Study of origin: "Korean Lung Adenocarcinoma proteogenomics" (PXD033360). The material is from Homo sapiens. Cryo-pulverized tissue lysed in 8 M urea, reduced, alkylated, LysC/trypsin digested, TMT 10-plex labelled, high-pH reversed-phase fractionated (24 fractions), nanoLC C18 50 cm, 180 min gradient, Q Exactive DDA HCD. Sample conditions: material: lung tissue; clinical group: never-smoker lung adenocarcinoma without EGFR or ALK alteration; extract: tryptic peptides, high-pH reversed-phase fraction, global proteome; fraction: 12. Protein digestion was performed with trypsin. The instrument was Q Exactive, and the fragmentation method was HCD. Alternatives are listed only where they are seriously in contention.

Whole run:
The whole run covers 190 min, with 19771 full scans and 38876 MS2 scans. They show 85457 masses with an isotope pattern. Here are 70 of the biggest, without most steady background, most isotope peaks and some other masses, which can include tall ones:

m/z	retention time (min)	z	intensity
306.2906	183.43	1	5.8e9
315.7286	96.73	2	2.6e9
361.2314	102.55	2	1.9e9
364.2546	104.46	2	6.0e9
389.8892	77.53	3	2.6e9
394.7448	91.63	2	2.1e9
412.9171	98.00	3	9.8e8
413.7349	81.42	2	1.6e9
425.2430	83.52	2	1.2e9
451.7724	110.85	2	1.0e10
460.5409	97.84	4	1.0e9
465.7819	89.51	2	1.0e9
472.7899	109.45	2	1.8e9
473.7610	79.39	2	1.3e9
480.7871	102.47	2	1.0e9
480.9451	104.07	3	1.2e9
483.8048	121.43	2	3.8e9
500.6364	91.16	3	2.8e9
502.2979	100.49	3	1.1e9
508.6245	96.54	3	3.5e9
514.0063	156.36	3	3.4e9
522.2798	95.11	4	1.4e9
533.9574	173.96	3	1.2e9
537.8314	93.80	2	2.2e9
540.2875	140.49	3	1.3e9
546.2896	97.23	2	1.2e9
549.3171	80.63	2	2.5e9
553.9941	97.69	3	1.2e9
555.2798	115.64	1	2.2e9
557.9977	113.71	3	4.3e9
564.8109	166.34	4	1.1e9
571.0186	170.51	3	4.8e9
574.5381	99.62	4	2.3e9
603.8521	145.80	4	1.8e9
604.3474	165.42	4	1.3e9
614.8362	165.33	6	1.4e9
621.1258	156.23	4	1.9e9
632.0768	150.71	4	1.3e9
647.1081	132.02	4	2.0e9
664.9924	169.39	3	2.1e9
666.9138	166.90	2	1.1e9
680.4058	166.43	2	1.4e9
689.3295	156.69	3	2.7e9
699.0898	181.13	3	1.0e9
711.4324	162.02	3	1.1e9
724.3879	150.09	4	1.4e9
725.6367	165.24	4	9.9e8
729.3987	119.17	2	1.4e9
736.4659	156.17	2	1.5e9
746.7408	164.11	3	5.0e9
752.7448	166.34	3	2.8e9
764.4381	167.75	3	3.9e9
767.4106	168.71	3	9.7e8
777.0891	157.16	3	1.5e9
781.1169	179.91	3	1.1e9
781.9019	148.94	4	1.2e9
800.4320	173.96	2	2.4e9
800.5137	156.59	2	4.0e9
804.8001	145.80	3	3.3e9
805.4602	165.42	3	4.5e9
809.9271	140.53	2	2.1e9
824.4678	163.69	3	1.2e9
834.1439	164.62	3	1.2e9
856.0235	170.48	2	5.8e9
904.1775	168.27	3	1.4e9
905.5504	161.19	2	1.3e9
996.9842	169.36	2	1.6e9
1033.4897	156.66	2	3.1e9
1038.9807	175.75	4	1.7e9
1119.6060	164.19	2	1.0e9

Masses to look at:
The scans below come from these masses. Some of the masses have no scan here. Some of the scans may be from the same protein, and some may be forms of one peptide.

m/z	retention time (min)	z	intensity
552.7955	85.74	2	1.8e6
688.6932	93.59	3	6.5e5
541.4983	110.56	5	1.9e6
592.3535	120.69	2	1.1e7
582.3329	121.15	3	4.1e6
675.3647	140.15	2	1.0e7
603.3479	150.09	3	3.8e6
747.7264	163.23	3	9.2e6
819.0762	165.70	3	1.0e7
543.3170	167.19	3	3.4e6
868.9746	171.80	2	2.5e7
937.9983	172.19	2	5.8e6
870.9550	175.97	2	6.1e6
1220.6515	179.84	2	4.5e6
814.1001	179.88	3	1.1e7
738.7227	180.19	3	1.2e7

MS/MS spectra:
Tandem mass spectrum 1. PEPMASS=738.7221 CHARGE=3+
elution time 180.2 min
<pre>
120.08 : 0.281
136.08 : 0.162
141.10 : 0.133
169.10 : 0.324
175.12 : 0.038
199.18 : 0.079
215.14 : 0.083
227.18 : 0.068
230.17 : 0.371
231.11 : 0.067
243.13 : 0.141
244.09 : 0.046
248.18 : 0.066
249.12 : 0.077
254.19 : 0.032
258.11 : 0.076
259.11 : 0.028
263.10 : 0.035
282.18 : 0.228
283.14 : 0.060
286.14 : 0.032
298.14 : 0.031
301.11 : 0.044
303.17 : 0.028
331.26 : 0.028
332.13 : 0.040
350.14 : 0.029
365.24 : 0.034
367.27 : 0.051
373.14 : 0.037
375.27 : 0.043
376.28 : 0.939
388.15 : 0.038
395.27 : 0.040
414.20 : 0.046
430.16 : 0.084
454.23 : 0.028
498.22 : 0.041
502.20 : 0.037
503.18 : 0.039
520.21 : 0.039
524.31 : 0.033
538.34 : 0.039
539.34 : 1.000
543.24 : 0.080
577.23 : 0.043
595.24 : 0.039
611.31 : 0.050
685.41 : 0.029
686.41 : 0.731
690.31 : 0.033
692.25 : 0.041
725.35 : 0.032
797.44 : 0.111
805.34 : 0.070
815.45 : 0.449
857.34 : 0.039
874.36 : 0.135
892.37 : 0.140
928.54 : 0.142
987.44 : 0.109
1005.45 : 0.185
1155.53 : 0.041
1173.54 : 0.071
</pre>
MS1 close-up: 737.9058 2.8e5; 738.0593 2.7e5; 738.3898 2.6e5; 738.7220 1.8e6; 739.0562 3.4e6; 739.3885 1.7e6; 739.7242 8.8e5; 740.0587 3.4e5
Annotation:
m/z 376.28: y1 +K(tmt)
m/z 539.34: y2 +Y
m/z 686.41: y3 +F
m/z 815.45: y4 +E
m/z 928.54: y5 +L
m/z 286.14: b3 +IGD
m/z 414.20: b4 +Q
m/z 543.24: b5 +E
m/z 690.31: b6 +F
m/z 805.34: b7 +D
m/z 892.37: b8 +S
m/z 1005.45: b9 +L
m/z 1173.54: b11 +PA
m/z 797.44: y4-H2O
m/z 874.36: b8-H2O
m/z 987.44: b9-H2O
m/z 1155.53: b11-H2O
m/z 141.10: int(PA-CO)
m/z 169.10: int(PA)
m/z 199.18: int(LL-CO)
m/z 215.14: int(LE-CO)
m/z 227.18: int(LL)
m/z 243.13: int(LE)
m/z 244.09: int(DQ)
m/z 258.11: int(QE)
m/z 263.10: int(FD)
m/z 282.18: int(LPA)
m/z 301.11: int(GDQ)
m/z 332.13: int(FDS-H2O)
m/z 350.14: int(FDS)
m/z 373.14: int(DQE)
m/z 395.27: int(LPAL)
m/z 430.16: int(GDQE)
m/z 520.21: int(DQEF)
m/z 524.31: int(PALLE)
m/z 120.08: immonium F
m/z 136.08: immonium Y
m/z 230.17: intact tag
Peptide matches: {"IGDQEFDSLPALLEFYK(tmt)": 0.99}

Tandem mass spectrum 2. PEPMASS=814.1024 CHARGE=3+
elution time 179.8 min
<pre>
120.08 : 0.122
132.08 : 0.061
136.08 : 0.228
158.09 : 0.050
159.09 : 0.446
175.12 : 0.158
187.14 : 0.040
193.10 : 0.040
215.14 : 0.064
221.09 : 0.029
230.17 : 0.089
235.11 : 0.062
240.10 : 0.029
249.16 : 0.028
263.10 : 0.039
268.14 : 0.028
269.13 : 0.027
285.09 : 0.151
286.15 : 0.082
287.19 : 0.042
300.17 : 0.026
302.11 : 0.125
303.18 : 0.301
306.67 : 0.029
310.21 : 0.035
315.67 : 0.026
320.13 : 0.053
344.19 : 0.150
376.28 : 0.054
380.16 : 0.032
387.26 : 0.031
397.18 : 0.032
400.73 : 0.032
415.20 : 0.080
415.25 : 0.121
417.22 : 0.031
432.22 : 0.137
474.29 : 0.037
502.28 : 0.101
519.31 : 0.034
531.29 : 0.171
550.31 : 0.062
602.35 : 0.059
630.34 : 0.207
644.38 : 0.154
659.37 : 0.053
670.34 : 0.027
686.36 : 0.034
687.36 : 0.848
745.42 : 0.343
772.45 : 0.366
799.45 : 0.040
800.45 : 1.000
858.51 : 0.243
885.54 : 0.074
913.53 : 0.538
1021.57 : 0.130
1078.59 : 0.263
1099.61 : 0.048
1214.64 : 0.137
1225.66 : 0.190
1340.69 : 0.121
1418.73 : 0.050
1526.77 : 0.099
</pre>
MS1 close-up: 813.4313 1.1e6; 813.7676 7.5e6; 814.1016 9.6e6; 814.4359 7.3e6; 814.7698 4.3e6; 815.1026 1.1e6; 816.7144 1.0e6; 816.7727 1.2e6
Annotation:
m/z 175.12: y1 +R
m/z 303.18: y2 +Q
m/z 432.22: y3 +E
m/z 531.29: y4 +V
m/z 644.38: y5 +L
m/z 745.42: y6 +T
m/z 858.51: y7 +L
m/z 1021.57: y8 +Y
m/z 1078.59: y9 +G
m/z 1225.66: y10 +F
m/z 1340.69: y11 +D
m/z 1526.77: y12 +W
m/z 287.19: b1 +(tmt)-G
m/z 415.25: b2 +Q
m/z 502.28: b3 +S
m/z 630.34: b4 +Q
m/z 687.36: b5 +G
m/z 800.45: b6 +L
m/z 913.53: b7 +I
m/z 1099.61: b8 +W
m/z 1214.64: b9 +D
m/z 1418.73: b11 +FG
m/z 158.09: y1-NH3
m/z 286.15: y2-NH3
m/z 415.20: y3-NH3
m/z 670.34: b5-NH3
m/z 387.26: a2
m/z 474.29: a3
m/z 602.35: a4
m/z 659.37: a5
m/z 772.45: a6
m/z 885.54: a7
m/z 187.14: int(LT-CO)
m/z 193.10: int(GY-CO)
m/z 215.14: int(LT)
m/z 221.09: int(GY)
m/z 235.11: int(DF-CO)
m/z 263.10: int(DF)
m/z 300.17: int(IW)
m/z 302.11: int(WD)
m/z 320.13: int(DFG)
m/z 120.08: immonium F
m/z 136.08: immonium Y
m/z 159.09: immonium W
m/z 230.17: intact tag
Peptide matches: {"(tmt)-GQSQGLIWDFGYLTLVEQR with an M+1 precursor": 0.99}

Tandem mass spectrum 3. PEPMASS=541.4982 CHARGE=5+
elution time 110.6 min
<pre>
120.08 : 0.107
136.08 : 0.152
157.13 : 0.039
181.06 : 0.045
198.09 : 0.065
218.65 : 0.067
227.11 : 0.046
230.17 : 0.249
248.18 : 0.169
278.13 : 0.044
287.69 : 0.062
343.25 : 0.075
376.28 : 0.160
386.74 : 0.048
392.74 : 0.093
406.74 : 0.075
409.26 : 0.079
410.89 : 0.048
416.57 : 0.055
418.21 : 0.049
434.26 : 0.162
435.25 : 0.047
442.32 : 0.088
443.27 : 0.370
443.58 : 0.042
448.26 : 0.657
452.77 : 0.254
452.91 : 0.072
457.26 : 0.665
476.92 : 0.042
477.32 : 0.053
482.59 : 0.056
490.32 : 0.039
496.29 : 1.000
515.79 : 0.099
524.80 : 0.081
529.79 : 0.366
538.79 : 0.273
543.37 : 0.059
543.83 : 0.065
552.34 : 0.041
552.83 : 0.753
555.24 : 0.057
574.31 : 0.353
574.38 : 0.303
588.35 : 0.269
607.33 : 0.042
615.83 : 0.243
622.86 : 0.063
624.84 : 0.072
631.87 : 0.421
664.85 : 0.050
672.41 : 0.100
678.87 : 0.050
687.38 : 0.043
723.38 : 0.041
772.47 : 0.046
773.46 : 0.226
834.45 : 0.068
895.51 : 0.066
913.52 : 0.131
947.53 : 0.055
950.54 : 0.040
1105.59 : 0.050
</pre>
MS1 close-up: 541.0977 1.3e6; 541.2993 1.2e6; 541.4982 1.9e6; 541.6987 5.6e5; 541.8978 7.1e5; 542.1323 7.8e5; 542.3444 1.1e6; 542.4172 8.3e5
Annotation:
m/z 376.28: y1 +K(tmt)
m/z 477.32: y2 +T
m/z 574.38: y3 +P
m/z 287.69: y3++
m/z 409.26: y5++ +SR
m/z 452.77: y6++ +S
m/z 496.29: y7++ +S
m/z 552.83: y8++ +L
m/z 588.35: y9++ +A
m/z 631.87: y10++ +S
m/z 343.25: b1 +(tmt)-L
m/z 442.32: b2 +V
m/z 543.37: b3 +T
m/z 672.41: b4 +E
m/z 543.83: y8-H2O++
m/z 622.86: y10-H2O++
m/z 687.38: y11-NH3++
m/z 913.52: b7-CH4SO
m/z 418.21: int(SSSR)
m/z 136.08: immonium Y
m/z 230.17: intact tag
Peptide matches: {"(tmt)-LVTEM(ox)GTYATQSALSSSRPTK(tmt) with an M+1 precursor": 0.90}

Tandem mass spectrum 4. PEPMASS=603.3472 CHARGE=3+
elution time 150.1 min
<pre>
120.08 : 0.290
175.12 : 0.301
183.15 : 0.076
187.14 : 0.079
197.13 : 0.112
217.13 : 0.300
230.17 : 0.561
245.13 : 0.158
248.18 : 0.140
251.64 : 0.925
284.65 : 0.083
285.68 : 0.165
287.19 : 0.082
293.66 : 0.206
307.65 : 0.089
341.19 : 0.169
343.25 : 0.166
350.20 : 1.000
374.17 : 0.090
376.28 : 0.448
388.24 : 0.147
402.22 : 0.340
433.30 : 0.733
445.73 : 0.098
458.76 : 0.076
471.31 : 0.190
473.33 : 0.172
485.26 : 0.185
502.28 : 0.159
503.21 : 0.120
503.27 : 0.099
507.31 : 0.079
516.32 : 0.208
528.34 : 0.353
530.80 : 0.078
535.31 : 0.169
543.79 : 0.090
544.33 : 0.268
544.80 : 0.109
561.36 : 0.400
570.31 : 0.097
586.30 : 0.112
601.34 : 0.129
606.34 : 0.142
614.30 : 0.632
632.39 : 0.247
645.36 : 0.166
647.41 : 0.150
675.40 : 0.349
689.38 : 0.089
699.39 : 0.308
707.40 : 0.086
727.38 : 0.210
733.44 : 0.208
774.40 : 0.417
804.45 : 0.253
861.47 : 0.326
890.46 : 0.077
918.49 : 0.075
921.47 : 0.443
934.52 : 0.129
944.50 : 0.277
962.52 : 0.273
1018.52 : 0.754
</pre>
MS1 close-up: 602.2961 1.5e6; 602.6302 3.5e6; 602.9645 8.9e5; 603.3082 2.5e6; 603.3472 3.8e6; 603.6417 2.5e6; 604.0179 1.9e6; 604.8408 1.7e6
Annotation:
m/z 376.28: y1 +K(tmt)
m/z 433.30: y2 +G
m/z 561.36: y3 +Q
m/z 632.39: y4 +A
m/z 733.44: y5 +T
m/z 343.25: b1 +(tmt)-L
m/z 471.31: b2 +Q
m/z 528.34: b3 +G
m/z 675.40: b4 +F
m/z 804.45: b5 +E
m/z 861.47: b6 +G
m/z 962.52: b7 +T
m/z 544.33: y3-NH3
m/z 944.50: b7-H2O
m/z 647.41: a4
m/z 934.52: a7
m/z 120.08: immonium F
m/z 230.17: intact tag
Peptide matches: {"(tmt)-LQGFEGTLTAQGK(tmt)": 0.99}

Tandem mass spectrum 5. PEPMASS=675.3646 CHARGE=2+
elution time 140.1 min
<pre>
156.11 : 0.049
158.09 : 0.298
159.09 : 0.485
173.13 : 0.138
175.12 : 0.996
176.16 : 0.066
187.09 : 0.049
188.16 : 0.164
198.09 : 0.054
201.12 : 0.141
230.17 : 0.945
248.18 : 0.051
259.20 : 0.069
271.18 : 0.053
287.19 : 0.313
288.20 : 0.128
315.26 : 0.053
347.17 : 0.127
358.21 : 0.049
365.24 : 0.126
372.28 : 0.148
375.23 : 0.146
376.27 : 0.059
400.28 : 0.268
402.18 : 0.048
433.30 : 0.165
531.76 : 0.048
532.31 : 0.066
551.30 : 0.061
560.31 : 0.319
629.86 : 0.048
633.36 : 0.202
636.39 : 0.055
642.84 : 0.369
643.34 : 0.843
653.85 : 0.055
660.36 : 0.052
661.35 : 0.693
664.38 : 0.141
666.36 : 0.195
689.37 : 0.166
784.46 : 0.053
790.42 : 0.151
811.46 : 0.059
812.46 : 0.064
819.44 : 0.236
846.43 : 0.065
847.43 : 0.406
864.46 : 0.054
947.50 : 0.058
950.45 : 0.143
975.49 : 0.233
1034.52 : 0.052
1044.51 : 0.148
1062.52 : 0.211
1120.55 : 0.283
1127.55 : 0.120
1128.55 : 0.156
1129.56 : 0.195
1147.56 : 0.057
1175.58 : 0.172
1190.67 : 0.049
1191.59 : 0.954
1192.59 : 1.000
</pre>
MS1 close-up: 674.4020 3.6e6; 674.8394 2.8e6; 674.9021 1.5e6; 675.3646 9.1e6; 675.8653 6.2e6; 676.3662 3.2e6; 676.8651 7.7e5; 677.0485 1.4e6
Annotation:
m/z 175.12: y1 +R
m/z 288.20: y2 +L
m/z 375.23: y3 +S
m/z 689.37: y5 +WQ
m/z 790.42: y6 +T
m/z 950.45: y7 +C(cam)
m/z 287.19: b1 +(tmt)-G
m/z 400.28: b2 +L
m/z 560.31: b3 +C(cam)
m/z 661.35: b4 +T
m/z 847.43: b5 +W
m/z 975.49: b6 +Q
m/z 1062.52: b7 +S
m/z 158.09: y1-NH3
m/z 271.18: y2-NH3
m/z 358.21: y3-NH3
m/z 643.34: b4-H2O
m/z 1044.51: b7-H2O
m/z 259.20: a1
m/z 372.28: a2
m/z 532.31: a3
m/z 633.36: a4
m/z 819.44: a5
m/z 947.50: a6
m/z 1034.52: a7
m/z 666.36: prec-H2O++
m/z 173.13: int(SL-CO)
m/z 201.12: int(SL)
m/z 402.18: int(WQS)
m/z 159.09: immonium W
m/z 230.17: intact tag
Peptide matches: {"(tmt)-GLC(cam)TWQSLR": 0.99}

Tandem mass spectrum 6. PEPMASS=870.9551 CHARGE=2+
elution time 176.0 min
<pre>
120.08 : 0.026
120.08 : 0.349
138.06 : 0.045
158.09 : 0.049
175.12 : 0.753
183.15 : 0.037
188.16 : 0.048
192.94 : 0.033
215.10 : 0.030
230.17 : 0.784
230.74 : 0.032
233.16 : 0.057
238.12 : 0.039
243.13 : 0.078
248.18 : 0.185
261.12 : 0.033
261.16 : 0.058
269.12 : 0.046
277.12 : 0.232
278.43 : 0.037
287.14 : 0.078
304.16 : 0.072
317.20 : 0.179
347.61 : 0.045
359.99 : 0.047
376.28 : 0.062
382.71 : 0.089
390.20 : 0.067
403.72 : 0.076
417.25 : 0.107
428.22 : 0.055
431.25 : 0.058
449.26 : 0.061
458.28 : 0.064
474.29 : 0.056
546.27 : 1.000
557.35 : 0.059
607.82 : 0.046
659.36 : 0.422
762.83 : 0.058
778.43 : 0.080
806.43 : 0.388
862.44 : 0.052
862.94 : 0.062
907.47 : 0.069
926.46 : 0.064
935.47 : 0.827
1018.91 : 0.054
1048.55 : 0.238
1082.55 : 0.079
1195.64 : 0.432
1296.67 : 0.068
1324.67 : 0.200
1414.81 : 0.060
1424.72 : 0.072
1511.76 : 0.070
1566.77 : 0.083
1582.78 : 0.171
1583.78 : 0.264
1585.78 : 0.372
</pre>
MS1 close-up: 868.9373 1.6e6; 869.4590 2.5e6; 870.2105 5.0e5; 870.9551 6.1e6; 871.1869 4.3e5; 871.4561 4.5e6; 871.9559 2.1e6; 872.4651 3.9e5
Annotation:
m/z 175.12: y1 +R
m/z 304.16: y2 +E
m/z 417.25: y3 +I
m/z 1082.55: y8
m/z 1424.72: y11 +NDL
m/z 317.20: b1 +(tmt)-S
m/z 431.25: b2 +N
m/z 546.27: b3 +D
m/z 659.36: b4 +L
m/z 806.43: b5 +F
m/z 935.47: b6 +E
m/z 1048.55: b7 +I
m/z 1324.67: b9 +FE
m/z 158.09: y1-NH3
m/z 287.14: y2-NH3
m/z 778.43: a5
m/z 907.47: a6
m/z 1296.67: a9
m/z 862.44: prec-NH3++
m/z 233.16: int(LF-CO)
m/z 243.13: int(EI)
m/z 261.16: int(LF)
m/z 277.12: int(FE)
m/z 390.20: int(LFE)
m/z 120.08: immonium F
m/z 230.17: intact tag
m/z 862.94: prec-NH3++ M+1
Peptide matches: {"(tmt)-SNDLFEIFEIER": 0.99}

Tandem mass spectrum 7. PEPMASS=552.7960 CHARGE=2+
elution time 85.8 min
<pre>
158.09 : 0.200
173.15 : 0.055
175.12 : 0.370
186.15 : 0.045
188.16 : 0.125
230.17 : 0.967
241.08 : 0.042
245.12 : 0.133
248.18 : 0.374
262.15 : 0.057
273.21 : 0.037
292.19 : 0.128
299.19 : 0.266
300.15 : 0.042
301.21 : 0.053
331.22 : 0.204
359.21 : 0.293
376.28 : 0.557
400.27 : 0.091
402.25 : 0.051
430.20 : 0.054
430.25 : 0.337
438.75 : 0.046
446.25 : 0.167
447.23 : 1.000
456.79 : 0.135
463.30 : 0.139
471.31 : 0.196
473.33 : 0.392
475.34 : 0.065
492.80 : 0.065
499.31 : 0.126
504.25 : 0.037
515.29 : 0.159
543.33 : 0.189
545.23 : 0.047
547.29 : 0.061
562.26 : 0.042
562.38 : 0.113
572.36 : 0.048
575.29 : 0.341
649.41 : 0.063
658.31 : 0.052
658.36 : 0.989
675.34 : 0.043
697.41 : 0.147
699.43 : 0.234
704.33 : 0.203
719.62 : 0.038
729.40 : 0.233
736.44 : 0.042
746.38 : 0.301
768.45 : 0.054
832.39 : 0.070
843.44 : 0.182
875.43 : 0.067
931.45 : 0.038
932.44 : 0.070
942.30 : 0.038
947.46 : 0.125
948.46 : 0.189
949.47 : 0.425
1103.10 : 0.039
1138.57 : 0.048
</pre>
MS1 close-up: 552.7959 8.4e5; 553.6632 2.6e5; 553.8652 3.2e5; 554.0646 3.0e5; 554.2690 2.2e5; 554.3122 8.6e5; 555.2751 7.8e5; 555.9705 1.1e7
Annotation:
m/z 175.12: y1 +R
m/z 262.15: y2 +S
m/z 447.23: y4 +AN
m/z 562.26: y5 +D
m/z 675.34: y6 +L
m/z 746.38: y7 +A
m/z 359.21: b1 +(tmt)-E
m/z 430.25: b2 +A
m/z 543.33: b3 +L
m/z 658.36: b4 +D
m/z 729.40: b5 +A
m/z 843.44: b6 +N
m/z 158.09: y1-NH3
m/z 245.12: y2-NH3
m/z 430.20: y4-NH3
m/z 545.23: y5-NH3
m/z 331.22: a1
m/z 402.25: a2
m/z 300.15: int(ALD)
m/z 230.17: intact tag
Peptide matches: {"(tmt)-EALDANSR": 0.99}

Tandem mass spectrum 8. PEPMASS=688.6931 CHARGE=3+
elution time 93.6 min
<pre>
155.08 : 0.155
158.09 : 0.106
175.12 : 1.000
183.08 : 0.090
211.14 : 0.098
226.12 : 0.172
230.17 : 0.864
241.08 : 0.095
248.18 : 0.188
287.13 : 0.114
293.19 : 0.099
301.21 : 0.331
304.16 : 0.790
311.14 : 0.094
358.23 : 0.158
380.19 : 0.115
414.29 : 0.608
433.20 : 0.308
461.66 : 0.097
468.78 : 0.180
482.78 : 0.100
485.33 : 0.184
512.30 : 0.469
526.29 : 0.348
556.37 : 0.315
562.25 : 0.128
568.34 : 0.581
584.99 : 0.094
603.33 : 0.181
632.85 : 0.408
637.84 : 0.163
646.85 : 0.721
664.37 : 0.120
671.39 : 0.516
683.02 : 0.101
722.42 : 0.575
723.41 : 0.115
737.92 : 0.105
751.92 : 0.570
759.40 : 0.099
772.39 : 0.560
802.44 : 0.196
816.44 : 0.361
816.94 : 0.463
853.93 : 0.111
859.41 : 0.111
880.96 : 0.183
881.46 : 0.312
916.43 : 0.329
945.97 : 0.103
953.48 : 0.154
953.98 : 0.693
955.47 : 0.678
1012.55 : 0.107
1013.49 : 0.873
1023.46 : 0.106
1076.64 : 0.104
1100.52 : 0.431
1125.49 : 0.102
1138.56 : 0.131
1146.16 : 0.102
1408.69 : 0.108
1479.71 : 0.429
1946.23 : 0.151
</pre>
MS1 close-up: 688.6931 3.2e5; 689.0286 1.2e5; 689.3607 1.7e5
Annotation:
m/z 175.12: y1 +R
m/z 304.16: y2 +E
m/z 433.20: y3 +E
m/z 562.25: y4 +E
m/z 772.39: y6 +PL
m/z 859.41: y7 +S
m/z 916.43: y8 +G
m/z 1013.49: y9 +P
m/z 1100.52: y10 +S
m/z 1479.71: y14
m/z 853.93: y16++ +AR
m/z 358.23: b1 +(tmt)-Q
m/z 293.19: b3++ +AR
m/z 482.78: b7++
m/z 526.29: b8++ +S
m/z 603.33: b10++ +PG
m/z 646.85: b11++ +S
m/z 751.92: b13++ +PL
m/z 816.44: b14++ +E
m/z 880.96: b15++ +E
m/z 158.09: y1-NH3
m/z 287.13: y2-NH3
m/z 568.34: b3-NH3
m/z 722.42: b5-NH3
m/z 637.84: b11-H2O++
m/z 683.02: prec-NH3+++
m/z 155.08: int(PG)
m/z 211.14: int(PL)
m/z 226.12: int(PQ)
m/z 380.19: int(PGPQ)
m/z 230.17: intact tag
m/z 816.94: b14++ M+1
m/z 881.46: b15++ M+1
Peptide matches: {"(tmt)-QARPGPQSPGSPLEEER": 0.99}

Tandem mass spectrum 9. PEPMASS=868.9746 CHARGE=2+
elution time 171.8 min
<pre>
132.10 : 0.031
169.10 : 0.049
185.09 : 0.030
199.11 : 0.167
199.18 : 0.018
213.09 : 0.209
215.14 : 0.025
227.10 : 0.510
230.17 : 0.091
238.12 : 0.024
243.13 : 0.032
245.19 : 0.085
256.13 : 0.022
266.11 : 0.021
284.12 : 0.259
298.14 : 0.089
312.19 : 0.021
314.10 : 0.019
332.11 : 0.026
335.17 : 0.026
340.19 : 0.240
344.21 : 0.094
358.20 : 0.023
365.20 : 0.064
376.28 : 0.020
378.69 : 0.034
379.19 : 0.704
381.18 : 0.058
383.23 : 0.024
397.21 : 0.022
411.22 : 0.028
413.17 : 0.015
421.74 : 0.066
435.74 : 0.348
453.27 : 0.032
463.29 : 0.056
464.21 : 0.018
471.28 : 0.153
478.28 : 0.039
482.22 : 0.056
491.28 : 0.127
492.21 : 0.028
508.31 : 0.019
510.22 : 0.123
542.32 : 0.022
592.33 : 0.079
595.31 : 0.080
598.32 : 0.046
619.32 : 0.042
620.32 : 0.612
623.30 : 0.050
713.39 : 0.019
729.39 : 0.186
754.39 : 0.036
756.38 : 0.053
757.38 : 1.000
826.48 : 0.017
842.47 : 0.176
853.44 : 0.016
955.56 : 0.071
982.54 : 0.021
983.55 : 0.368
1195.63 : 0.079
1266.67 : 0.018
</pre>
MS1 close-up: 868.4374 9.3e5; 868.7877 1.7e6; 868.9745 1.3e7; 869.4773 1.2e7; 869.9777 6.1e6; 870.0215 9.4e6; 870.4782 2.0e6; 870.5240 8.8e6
Annotation:
m/z 132.10: y1 +I
m/z 245.19: y2 +L
m/z 471.28: y4 +PE
m/z 542.32: y5 +A
m/z 754.39: y7 +PD
m/z 344.21: b1 +(tmt)-N
m/z 491.28: b2 +F
m/z 620.32: b3 +E
m/z 757.38: b4 +H
m/z 983.55: b6 +LI
m/z 1195.63: b8 +PD
m/z 598.32: b8++
m/z 1266.67: b9 +A
m/z 453.27: y4-H2O
m/z 853.44: b5-NH3
m/z 463.29: a2
m/z 592.33: a3
m/z 729.39: a4
m/z 955.56: a6
m/z 284.12: int(PDA)
m/z 298.14: int(APE)
m/z 340.19: int(PEL)
m/z 381.18: int(PDAP)
m/z 397.21: int(IPDA)
m/z 411.22: int(APEL)
m/z 413.17: int(DAPE)
m/z 510.22: int(PDAPE)
m/z 623.30: int(PDAPEL)
m/z 230.17: intact tag
Peptide matches: {"(tmt)-NFEHLIPDAPELI": 0.99}

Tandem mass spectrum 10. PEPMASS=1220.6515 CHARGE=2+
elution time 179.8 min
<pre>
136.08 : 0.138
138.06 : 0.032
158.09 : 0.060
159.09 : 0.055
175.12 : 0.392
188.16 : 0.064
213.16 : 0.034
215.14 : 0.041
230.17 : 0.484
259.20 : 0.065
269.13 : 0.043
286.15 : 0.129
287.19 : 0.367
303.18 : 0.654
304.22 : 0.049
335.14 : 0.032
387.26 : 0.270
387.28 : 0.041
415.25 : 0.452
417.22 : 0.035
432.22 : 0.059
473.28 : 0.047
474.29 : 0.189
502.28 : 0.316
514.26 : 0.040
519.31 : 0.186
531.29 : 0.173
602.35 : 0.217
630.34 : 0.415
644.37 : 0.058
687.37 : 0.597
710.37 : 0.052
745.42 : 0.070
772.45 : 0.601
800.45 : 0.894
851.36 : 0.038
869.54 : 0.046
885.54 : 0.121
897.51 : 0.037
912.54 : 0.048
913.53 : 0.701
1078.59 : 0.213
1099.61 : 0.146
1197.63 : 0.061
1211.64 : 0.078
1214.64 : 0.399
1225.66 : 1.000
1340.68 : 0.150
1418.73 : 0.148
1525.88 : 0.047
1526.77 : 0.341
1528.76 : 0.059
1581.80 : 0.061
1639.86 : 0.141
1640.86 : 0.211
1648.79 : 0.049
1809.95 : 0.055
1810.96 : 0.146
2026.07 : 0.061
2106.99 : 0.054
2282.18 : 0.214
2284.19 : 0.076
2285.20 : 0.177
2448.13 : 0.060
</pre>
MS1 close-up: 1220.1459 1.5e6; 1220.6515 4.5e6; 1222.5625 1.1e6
Annotation:
m/z 175.12: y1 +R
m/z 303.18: y2 +Q
m/z 432.22: y3 +E
m/z 531.29: y4 +V
m/z 644.37: y5 +L
m/z 745.42: y6 +T
m/z 1078.59: y9 +GYL
m/z 1225.66: y10 +F
m/z 1340.68: y11 +D
m/z 1526.77: y12 +W
m/z 1639.86: y13 +I
m/z 1809.95: y15 +GL
m/z 287.19: b1 +(tmt)-G
m/z 415.25: b2 +Q
m/z 502.28: b3 +S
m/z 630.34: b4 +Q
m/z 687.37: b5 +G
m/z 800.45: b6 +L
m/z 913.53: b7 +I
m/z 1099.61: b8 +W
m/z 1214.64: b9 +D
m/z 1418.73: b11 +FG
m/z 1581.80: b12 +Y
m/z 158.09: y1-NH3
m/z 286.15: y2-NH3
m/z 514.26: y4-NH3
m/z 1197.63: b9-NH3
m/z 259.20: a1
m/z 387.26: a2
m/z 474.29: a3
m/z 602.35: a4
m/z 772.45: a6
m/z 885.54: a7
m/z 1211.64: prec-NH3++
m/z 213.16: int(LV)
m/z 215.14: int(LT)
m/z 136.08: immonium Y
m/z 159.09: immonium W
m/z 230.17: intact tag
m/z 1640.86: y13 M+1
m/z 1810.96: y15 M+1
Peptide matches: {"(tmt)-GQSQGLIWDFGYLTLVEQR with an M+1 precursor": 0.99}

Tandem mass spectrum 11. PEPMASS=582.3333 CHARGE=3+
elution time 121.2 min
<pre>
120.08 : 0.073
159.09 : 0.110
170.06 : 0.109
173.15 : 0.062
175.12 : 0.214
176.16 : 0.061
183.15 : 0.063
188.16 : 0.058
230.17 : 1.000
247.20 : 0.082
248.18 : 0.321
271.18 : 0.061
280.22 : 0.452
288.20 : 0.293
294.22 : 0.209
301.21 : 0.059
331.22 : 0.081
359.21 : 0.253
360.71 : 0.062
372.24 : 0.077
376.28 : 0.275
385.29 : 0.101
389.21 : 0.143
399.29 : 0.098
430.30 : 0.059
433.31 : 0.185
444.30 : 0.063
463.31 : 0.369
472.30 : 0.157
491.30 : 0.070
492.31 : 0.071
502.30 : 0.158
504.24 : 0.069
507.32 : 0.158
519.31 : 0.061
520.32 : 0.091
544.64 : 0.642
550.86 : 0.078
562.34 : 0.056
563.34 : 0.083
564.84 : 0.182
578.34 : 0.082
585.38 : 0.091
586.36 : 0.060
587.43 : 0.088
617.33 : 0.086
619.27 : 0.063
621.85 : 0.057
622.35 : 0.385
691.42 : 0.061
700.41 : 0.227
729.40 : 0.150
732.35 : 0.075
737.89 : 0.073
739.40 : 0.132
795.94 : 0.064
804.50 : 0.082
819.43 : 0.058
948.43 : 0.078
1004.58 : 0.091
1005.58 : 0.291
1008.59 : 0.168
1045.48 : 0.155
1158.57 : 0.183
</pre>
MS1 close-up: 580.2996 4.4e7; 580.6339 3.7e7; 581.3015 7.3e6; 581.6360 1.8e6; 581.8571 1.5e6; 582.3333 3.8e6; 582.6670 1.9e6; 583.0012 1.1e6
Annotation:
m/z 288.20: y2 +RI
m/z 502.30: y4 +VD
m/z 617.33: y5 +D
m/z 732.35: y6 +D
m/z 948.43: y8 +TD
m/z 1158.57: y10 +PI
m/z 587.43: b1 +(tmt)-K(tmt)
m/z 294.22: b1++
m/z 399.29: b3++ +PI
m/z 507.32: b5++ +TD
m/z 564.84: b6++ +D
m/z 622.35: b7++ +D
m/z 729.40: b9++ +VD
m/z 271.18: y2-NH3
m/z 230.17: intact tag
Peptide matches: {"(tmt)-K(tmt)PITDDDVDRI": 0.99}

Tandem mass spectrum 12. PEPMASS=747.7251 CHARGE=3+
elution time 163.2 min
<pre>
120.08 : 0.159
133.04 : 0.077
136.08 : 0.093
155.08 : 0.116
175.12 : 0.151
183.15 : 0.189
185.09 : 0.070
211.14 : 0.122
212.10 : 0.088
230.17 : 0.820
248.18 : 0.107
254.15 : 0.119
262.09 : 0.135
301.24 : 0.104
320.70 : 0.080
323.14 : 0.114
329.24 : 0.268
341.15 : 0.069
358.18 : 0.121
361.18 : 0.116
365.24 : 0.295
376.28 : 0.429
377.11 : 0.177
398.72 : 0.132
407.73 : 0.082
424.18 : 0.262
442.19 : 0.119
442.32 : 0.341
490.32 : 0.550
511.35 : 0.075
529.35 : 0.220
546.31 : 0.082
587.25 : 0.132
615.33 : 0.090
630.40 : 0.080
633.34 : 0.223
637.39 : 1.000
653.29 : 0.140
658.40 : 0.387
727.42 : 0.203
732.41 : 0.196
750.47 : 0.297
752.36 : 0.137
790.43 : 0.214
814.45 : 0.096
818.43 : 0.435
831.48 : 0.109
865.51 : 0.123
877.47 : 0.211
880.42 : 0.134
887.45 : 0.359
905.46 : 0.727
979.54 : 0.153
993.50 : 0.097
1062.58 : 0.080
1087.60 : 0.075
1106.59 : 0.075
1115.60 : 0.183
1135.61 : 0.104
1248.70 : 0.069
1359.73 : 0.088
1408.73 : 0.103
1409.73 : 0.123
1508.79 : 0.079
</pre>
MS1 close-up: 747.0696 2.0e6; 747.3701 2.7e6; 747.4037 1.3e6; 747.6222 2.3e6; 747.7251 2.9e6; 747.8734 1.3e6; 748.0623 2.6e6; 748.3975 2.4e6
Annotation:
m/z 376.28: y1 +K(tmt)
m/z 490.32: y2 +N
m/z 637.39: y3 +F
m/z 750.47: y4 +I
m/z 865.51: y5 +D
m/z 979.54: y6 +N
m/z 329.24: b1 +(tmt)-V
m/z 442.32: b2 +L
m/z 529.35: b3 +S
m/z 658.40: b4 +E
m/z 818.43: b5 +C(cam)
m/z 905.46: b6 +S
m/z 1115.60: b8 +PL
m/z 1062.58: y7-CH4SO
m/z 511.35: b3-H2O
m/z 887.45: b6-H2O
m/z 301.24: a1
m/z 630.40: a4
m/z 790.43: a5
m/z 877.47: a6
m/z 1087.60: a8
m/z 183.15: int(PL-CO)
m/z 185.09: int(SP)
m/z 211.14: int(PL)
m/z 262.09: int(M(ox)N)
m/z 358.18: int(PLM(ox))
m/z 377.11: int(SEC(cam))
m/z 587.25: int(PLM(ox)ND)
m/z 120.08: immonium F
m/z 133.04: immonium C(cam)
m/z 230.17: intact tag
Peptide matches: {"(tmt)-VLSEC(cam)SPLM(ox)NDIFNK(tmt)": 0.99}

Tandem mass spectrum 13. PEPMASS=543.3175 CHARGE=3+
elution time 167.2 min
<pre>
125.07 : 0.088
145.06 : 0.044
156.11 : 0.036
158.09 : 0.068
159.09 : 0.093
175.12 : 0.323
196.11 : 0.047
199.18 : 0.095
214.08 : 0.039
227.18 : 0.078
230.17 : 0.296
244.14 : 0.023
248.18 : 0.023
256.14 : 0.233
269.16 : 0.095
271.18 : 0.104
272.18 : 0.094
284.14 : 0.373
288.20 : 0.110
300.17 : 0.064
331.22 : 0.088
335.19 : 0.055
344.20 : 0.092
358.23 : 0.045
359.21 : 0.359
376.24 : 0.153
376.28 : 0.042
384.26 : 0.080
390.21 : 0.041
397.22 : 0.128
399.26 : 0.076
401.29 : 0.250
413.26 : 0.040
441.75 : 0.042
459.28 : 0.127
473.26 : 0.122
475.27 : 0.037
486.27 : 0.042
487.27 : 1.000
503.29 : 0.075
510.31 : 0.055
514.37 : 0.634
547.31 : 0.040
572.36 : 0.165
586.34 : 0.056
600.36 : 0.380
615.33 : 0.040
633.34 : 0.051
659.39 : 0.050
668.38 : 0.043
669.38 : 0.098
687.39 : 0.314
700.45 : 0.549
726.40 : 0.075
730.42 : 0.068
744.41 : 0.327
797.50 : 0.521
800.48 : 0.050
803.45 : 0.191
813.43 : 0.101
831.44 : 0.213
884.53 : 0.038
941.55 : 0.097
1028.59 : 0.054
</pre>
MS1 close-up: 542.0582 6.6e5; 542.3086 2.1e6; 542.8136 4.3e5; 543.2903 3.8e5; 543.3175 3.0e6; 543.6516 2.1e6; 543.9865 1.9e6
Annotation:
m/z 175.12: y1 +R
m/z 288.20: y2 +L
m/z 401.29: y3 +L
m/z 514.37: y4 +I
m/z 700.45: y5 +W
m/z 797.50: y6 +P
m/z 399.26: y6++
m/z 884.53: y7 +S
m/z 941.55: y8 +G
m/z 1028.59: y9 +S
m/z 359.21: b1 +(tmt)-E
m/z 487.27: b2 +Q
m/z 600.36: b3 +L
m/z 687.39: b4 +S
m/z 744.41: b5 +G
m/z 831.44: b6 +S
m/z 158.09: y1-NH3
m/z 271.18: y2-NH3
m/z 384.26: y3-NH3
m/z 669.38: b4-H2O
m/z 726.40: b5-H2O
m/z 813.43: b6-H2O
m/z 331.22: a1
m/z 459.28: a2
m/z 572.36: a3
m/z 659.39: a4
m/z 803.45: a6
m/z 145.06: int(SG)
m/z 199.18: int(IL-CO)
m/z 227.18: int(IL)
m/z 256.14: int(PW-CO)
m/z 272.18: int(WI-CO)
m/z 284.14: int(PW)
m/z 300.17: int(WI)
m/z 397.22: int(PWI)
m/z 413.26: int(WIL)
m/z 510.31: int(PWIL)
m/z 159.09: immonium W
m/z 230.17: intact tag
Peptide matches: {"(tmt)-EQLSGSPWILLR": 0.99}

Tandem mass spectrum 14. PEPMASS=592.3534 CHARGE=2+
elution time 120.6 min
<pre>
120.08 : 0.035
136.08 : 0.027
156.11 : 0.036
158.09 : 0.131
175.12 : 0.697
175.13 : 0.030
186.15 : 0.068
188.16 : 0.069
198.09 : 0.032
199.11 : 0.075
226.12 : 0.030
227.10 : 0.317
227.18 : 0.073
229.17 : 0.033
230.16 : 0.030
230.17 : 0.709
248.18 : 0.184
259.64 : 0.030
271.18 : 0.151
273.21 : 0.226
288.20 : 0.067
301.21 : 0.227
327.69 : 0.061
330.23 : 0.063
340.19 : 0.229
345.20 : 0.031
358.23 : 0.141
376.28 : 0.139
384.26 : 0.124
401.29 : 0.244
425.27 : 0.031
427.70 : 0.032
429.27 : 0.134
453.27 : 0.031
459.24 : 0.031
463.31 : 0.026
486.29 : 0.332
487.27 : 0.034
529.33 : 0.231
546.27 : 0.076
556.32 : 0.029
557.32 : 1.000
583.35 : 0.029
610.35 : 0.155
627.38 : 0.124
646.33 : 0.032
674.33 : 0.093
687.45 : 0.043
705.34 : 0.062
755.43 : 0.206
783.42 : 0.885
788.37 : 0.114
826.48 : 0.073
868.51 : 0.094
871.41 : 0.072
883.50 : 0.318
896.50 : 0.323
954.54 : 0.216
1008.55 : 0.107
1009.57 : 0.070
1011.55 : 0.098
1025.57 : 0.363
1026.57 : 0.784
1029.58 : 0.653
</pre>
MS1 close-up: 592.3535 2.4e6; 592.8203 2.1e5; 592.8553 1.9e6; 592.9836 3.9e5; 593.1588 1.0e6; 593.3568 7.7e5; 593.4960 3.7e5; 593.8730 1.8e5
Annotation:
m/z 175.12: y1 +R
m/z 288.20: y2 +L
m/z 401.29: y3 +L
m/z 627.38: y5 +PE
m/z 826.48: y8 +AGA
m/z 883.50: y9 +G
m/z 301.21: b1 +(tmt)-A
m/z 358.23: b2 +G
m/z 429.27: b3 +A
m/z 486.29: b4 +G
m/z 557.32: b5 +A
m/z 783.42: b7 +PE
m/z 896.50: b8 +L
m/z 158.09: y1-NH3
m/z 271.18: y2-NH3
m/z 384.26: y3-NH3
m/z 610.35: y5-NH3
m/z 273.21: a1
m/z 330.23: a2
m/z 529.33: a5
m/z 868.51: a8
m/z 583.35: prec-H2O++
m/z 199.11: int(PE-CO)
m/z 226.12: int(GAP)
m/z 227.10: int(PE)
m/z 227.18: int(LL)
m/z 340.19: int(PEL)
m/z 453.27: int(PELL)
m/z 230.17: intact tag
Peptide matches: {"(tmt)-AGAGAPELLR": 0.99}

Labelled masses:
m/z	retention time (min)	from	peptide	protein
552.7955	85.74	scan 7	(tmt)-EALDANSR	CLTA
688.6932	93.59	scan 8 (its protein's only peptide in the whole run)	(tmt)-QARPGPQSPGSPLEEER	NCF1B (or a close relative) (rests on one peptide)
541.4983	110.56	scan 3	(tmt)-LVTEM(ox)GTYATQSALSSSRPTK(tmt) with an M+1 precursor	COPB1
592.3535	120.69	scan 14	(tmt)-AGAGAPELLR	NFKB2
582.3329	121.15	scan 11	(tmt)-K(tmt)PITDDDVDRI	COPB1
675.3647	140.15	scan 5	(tmt)-GLC(cam)TWQSLR	TIMP1
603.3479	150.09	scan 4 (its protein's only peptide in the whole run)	(tmt)-LQGFEGTLTAQGK(tmt)	KALRN (rests on one peptide)
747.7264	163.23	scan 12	(tmt)-VLSEC(cam)SPLM(ox)NDIFNK(tmt)	COPB1
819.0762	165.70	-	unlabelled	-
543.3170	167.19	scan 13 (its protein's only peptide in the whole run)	(tmt)-EQLSGSPWILLR	MLKL (rests on one peptide)
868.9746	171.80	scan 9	(tmt)-NFEHLIPDAPELI	COPB1
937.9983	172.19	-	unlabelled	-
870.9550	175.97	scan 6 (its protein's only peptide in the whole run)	(tmt)-SNDLFEIFEIER	NPNT (rests on one peptide)
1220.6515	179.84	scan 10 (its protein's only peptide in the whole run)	(tmt)-GQSQGLIWDFGYLTLVEQR with an M+1 precursor	STAT2 (rests on one peptide)
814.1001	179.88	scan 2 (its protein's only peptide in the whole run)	(tmt)-GQSQGLIWDFGYLTLVEQR with an M+1 precursor	STAT2 (rests on one peptide)
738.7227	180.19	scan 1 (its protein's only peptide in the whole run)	IGDQEFDSLPALLEFYK(tmt)	CRK (or a close relative) (rests on one peptide)

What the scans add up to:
- Scans 3, 9, 11 and 12: 4 peptides of Coatomer subunit beta (COPB1, P53618). These scans cover residues 165-177, 514-534, 603-613 and 619-633 of its 953 residues.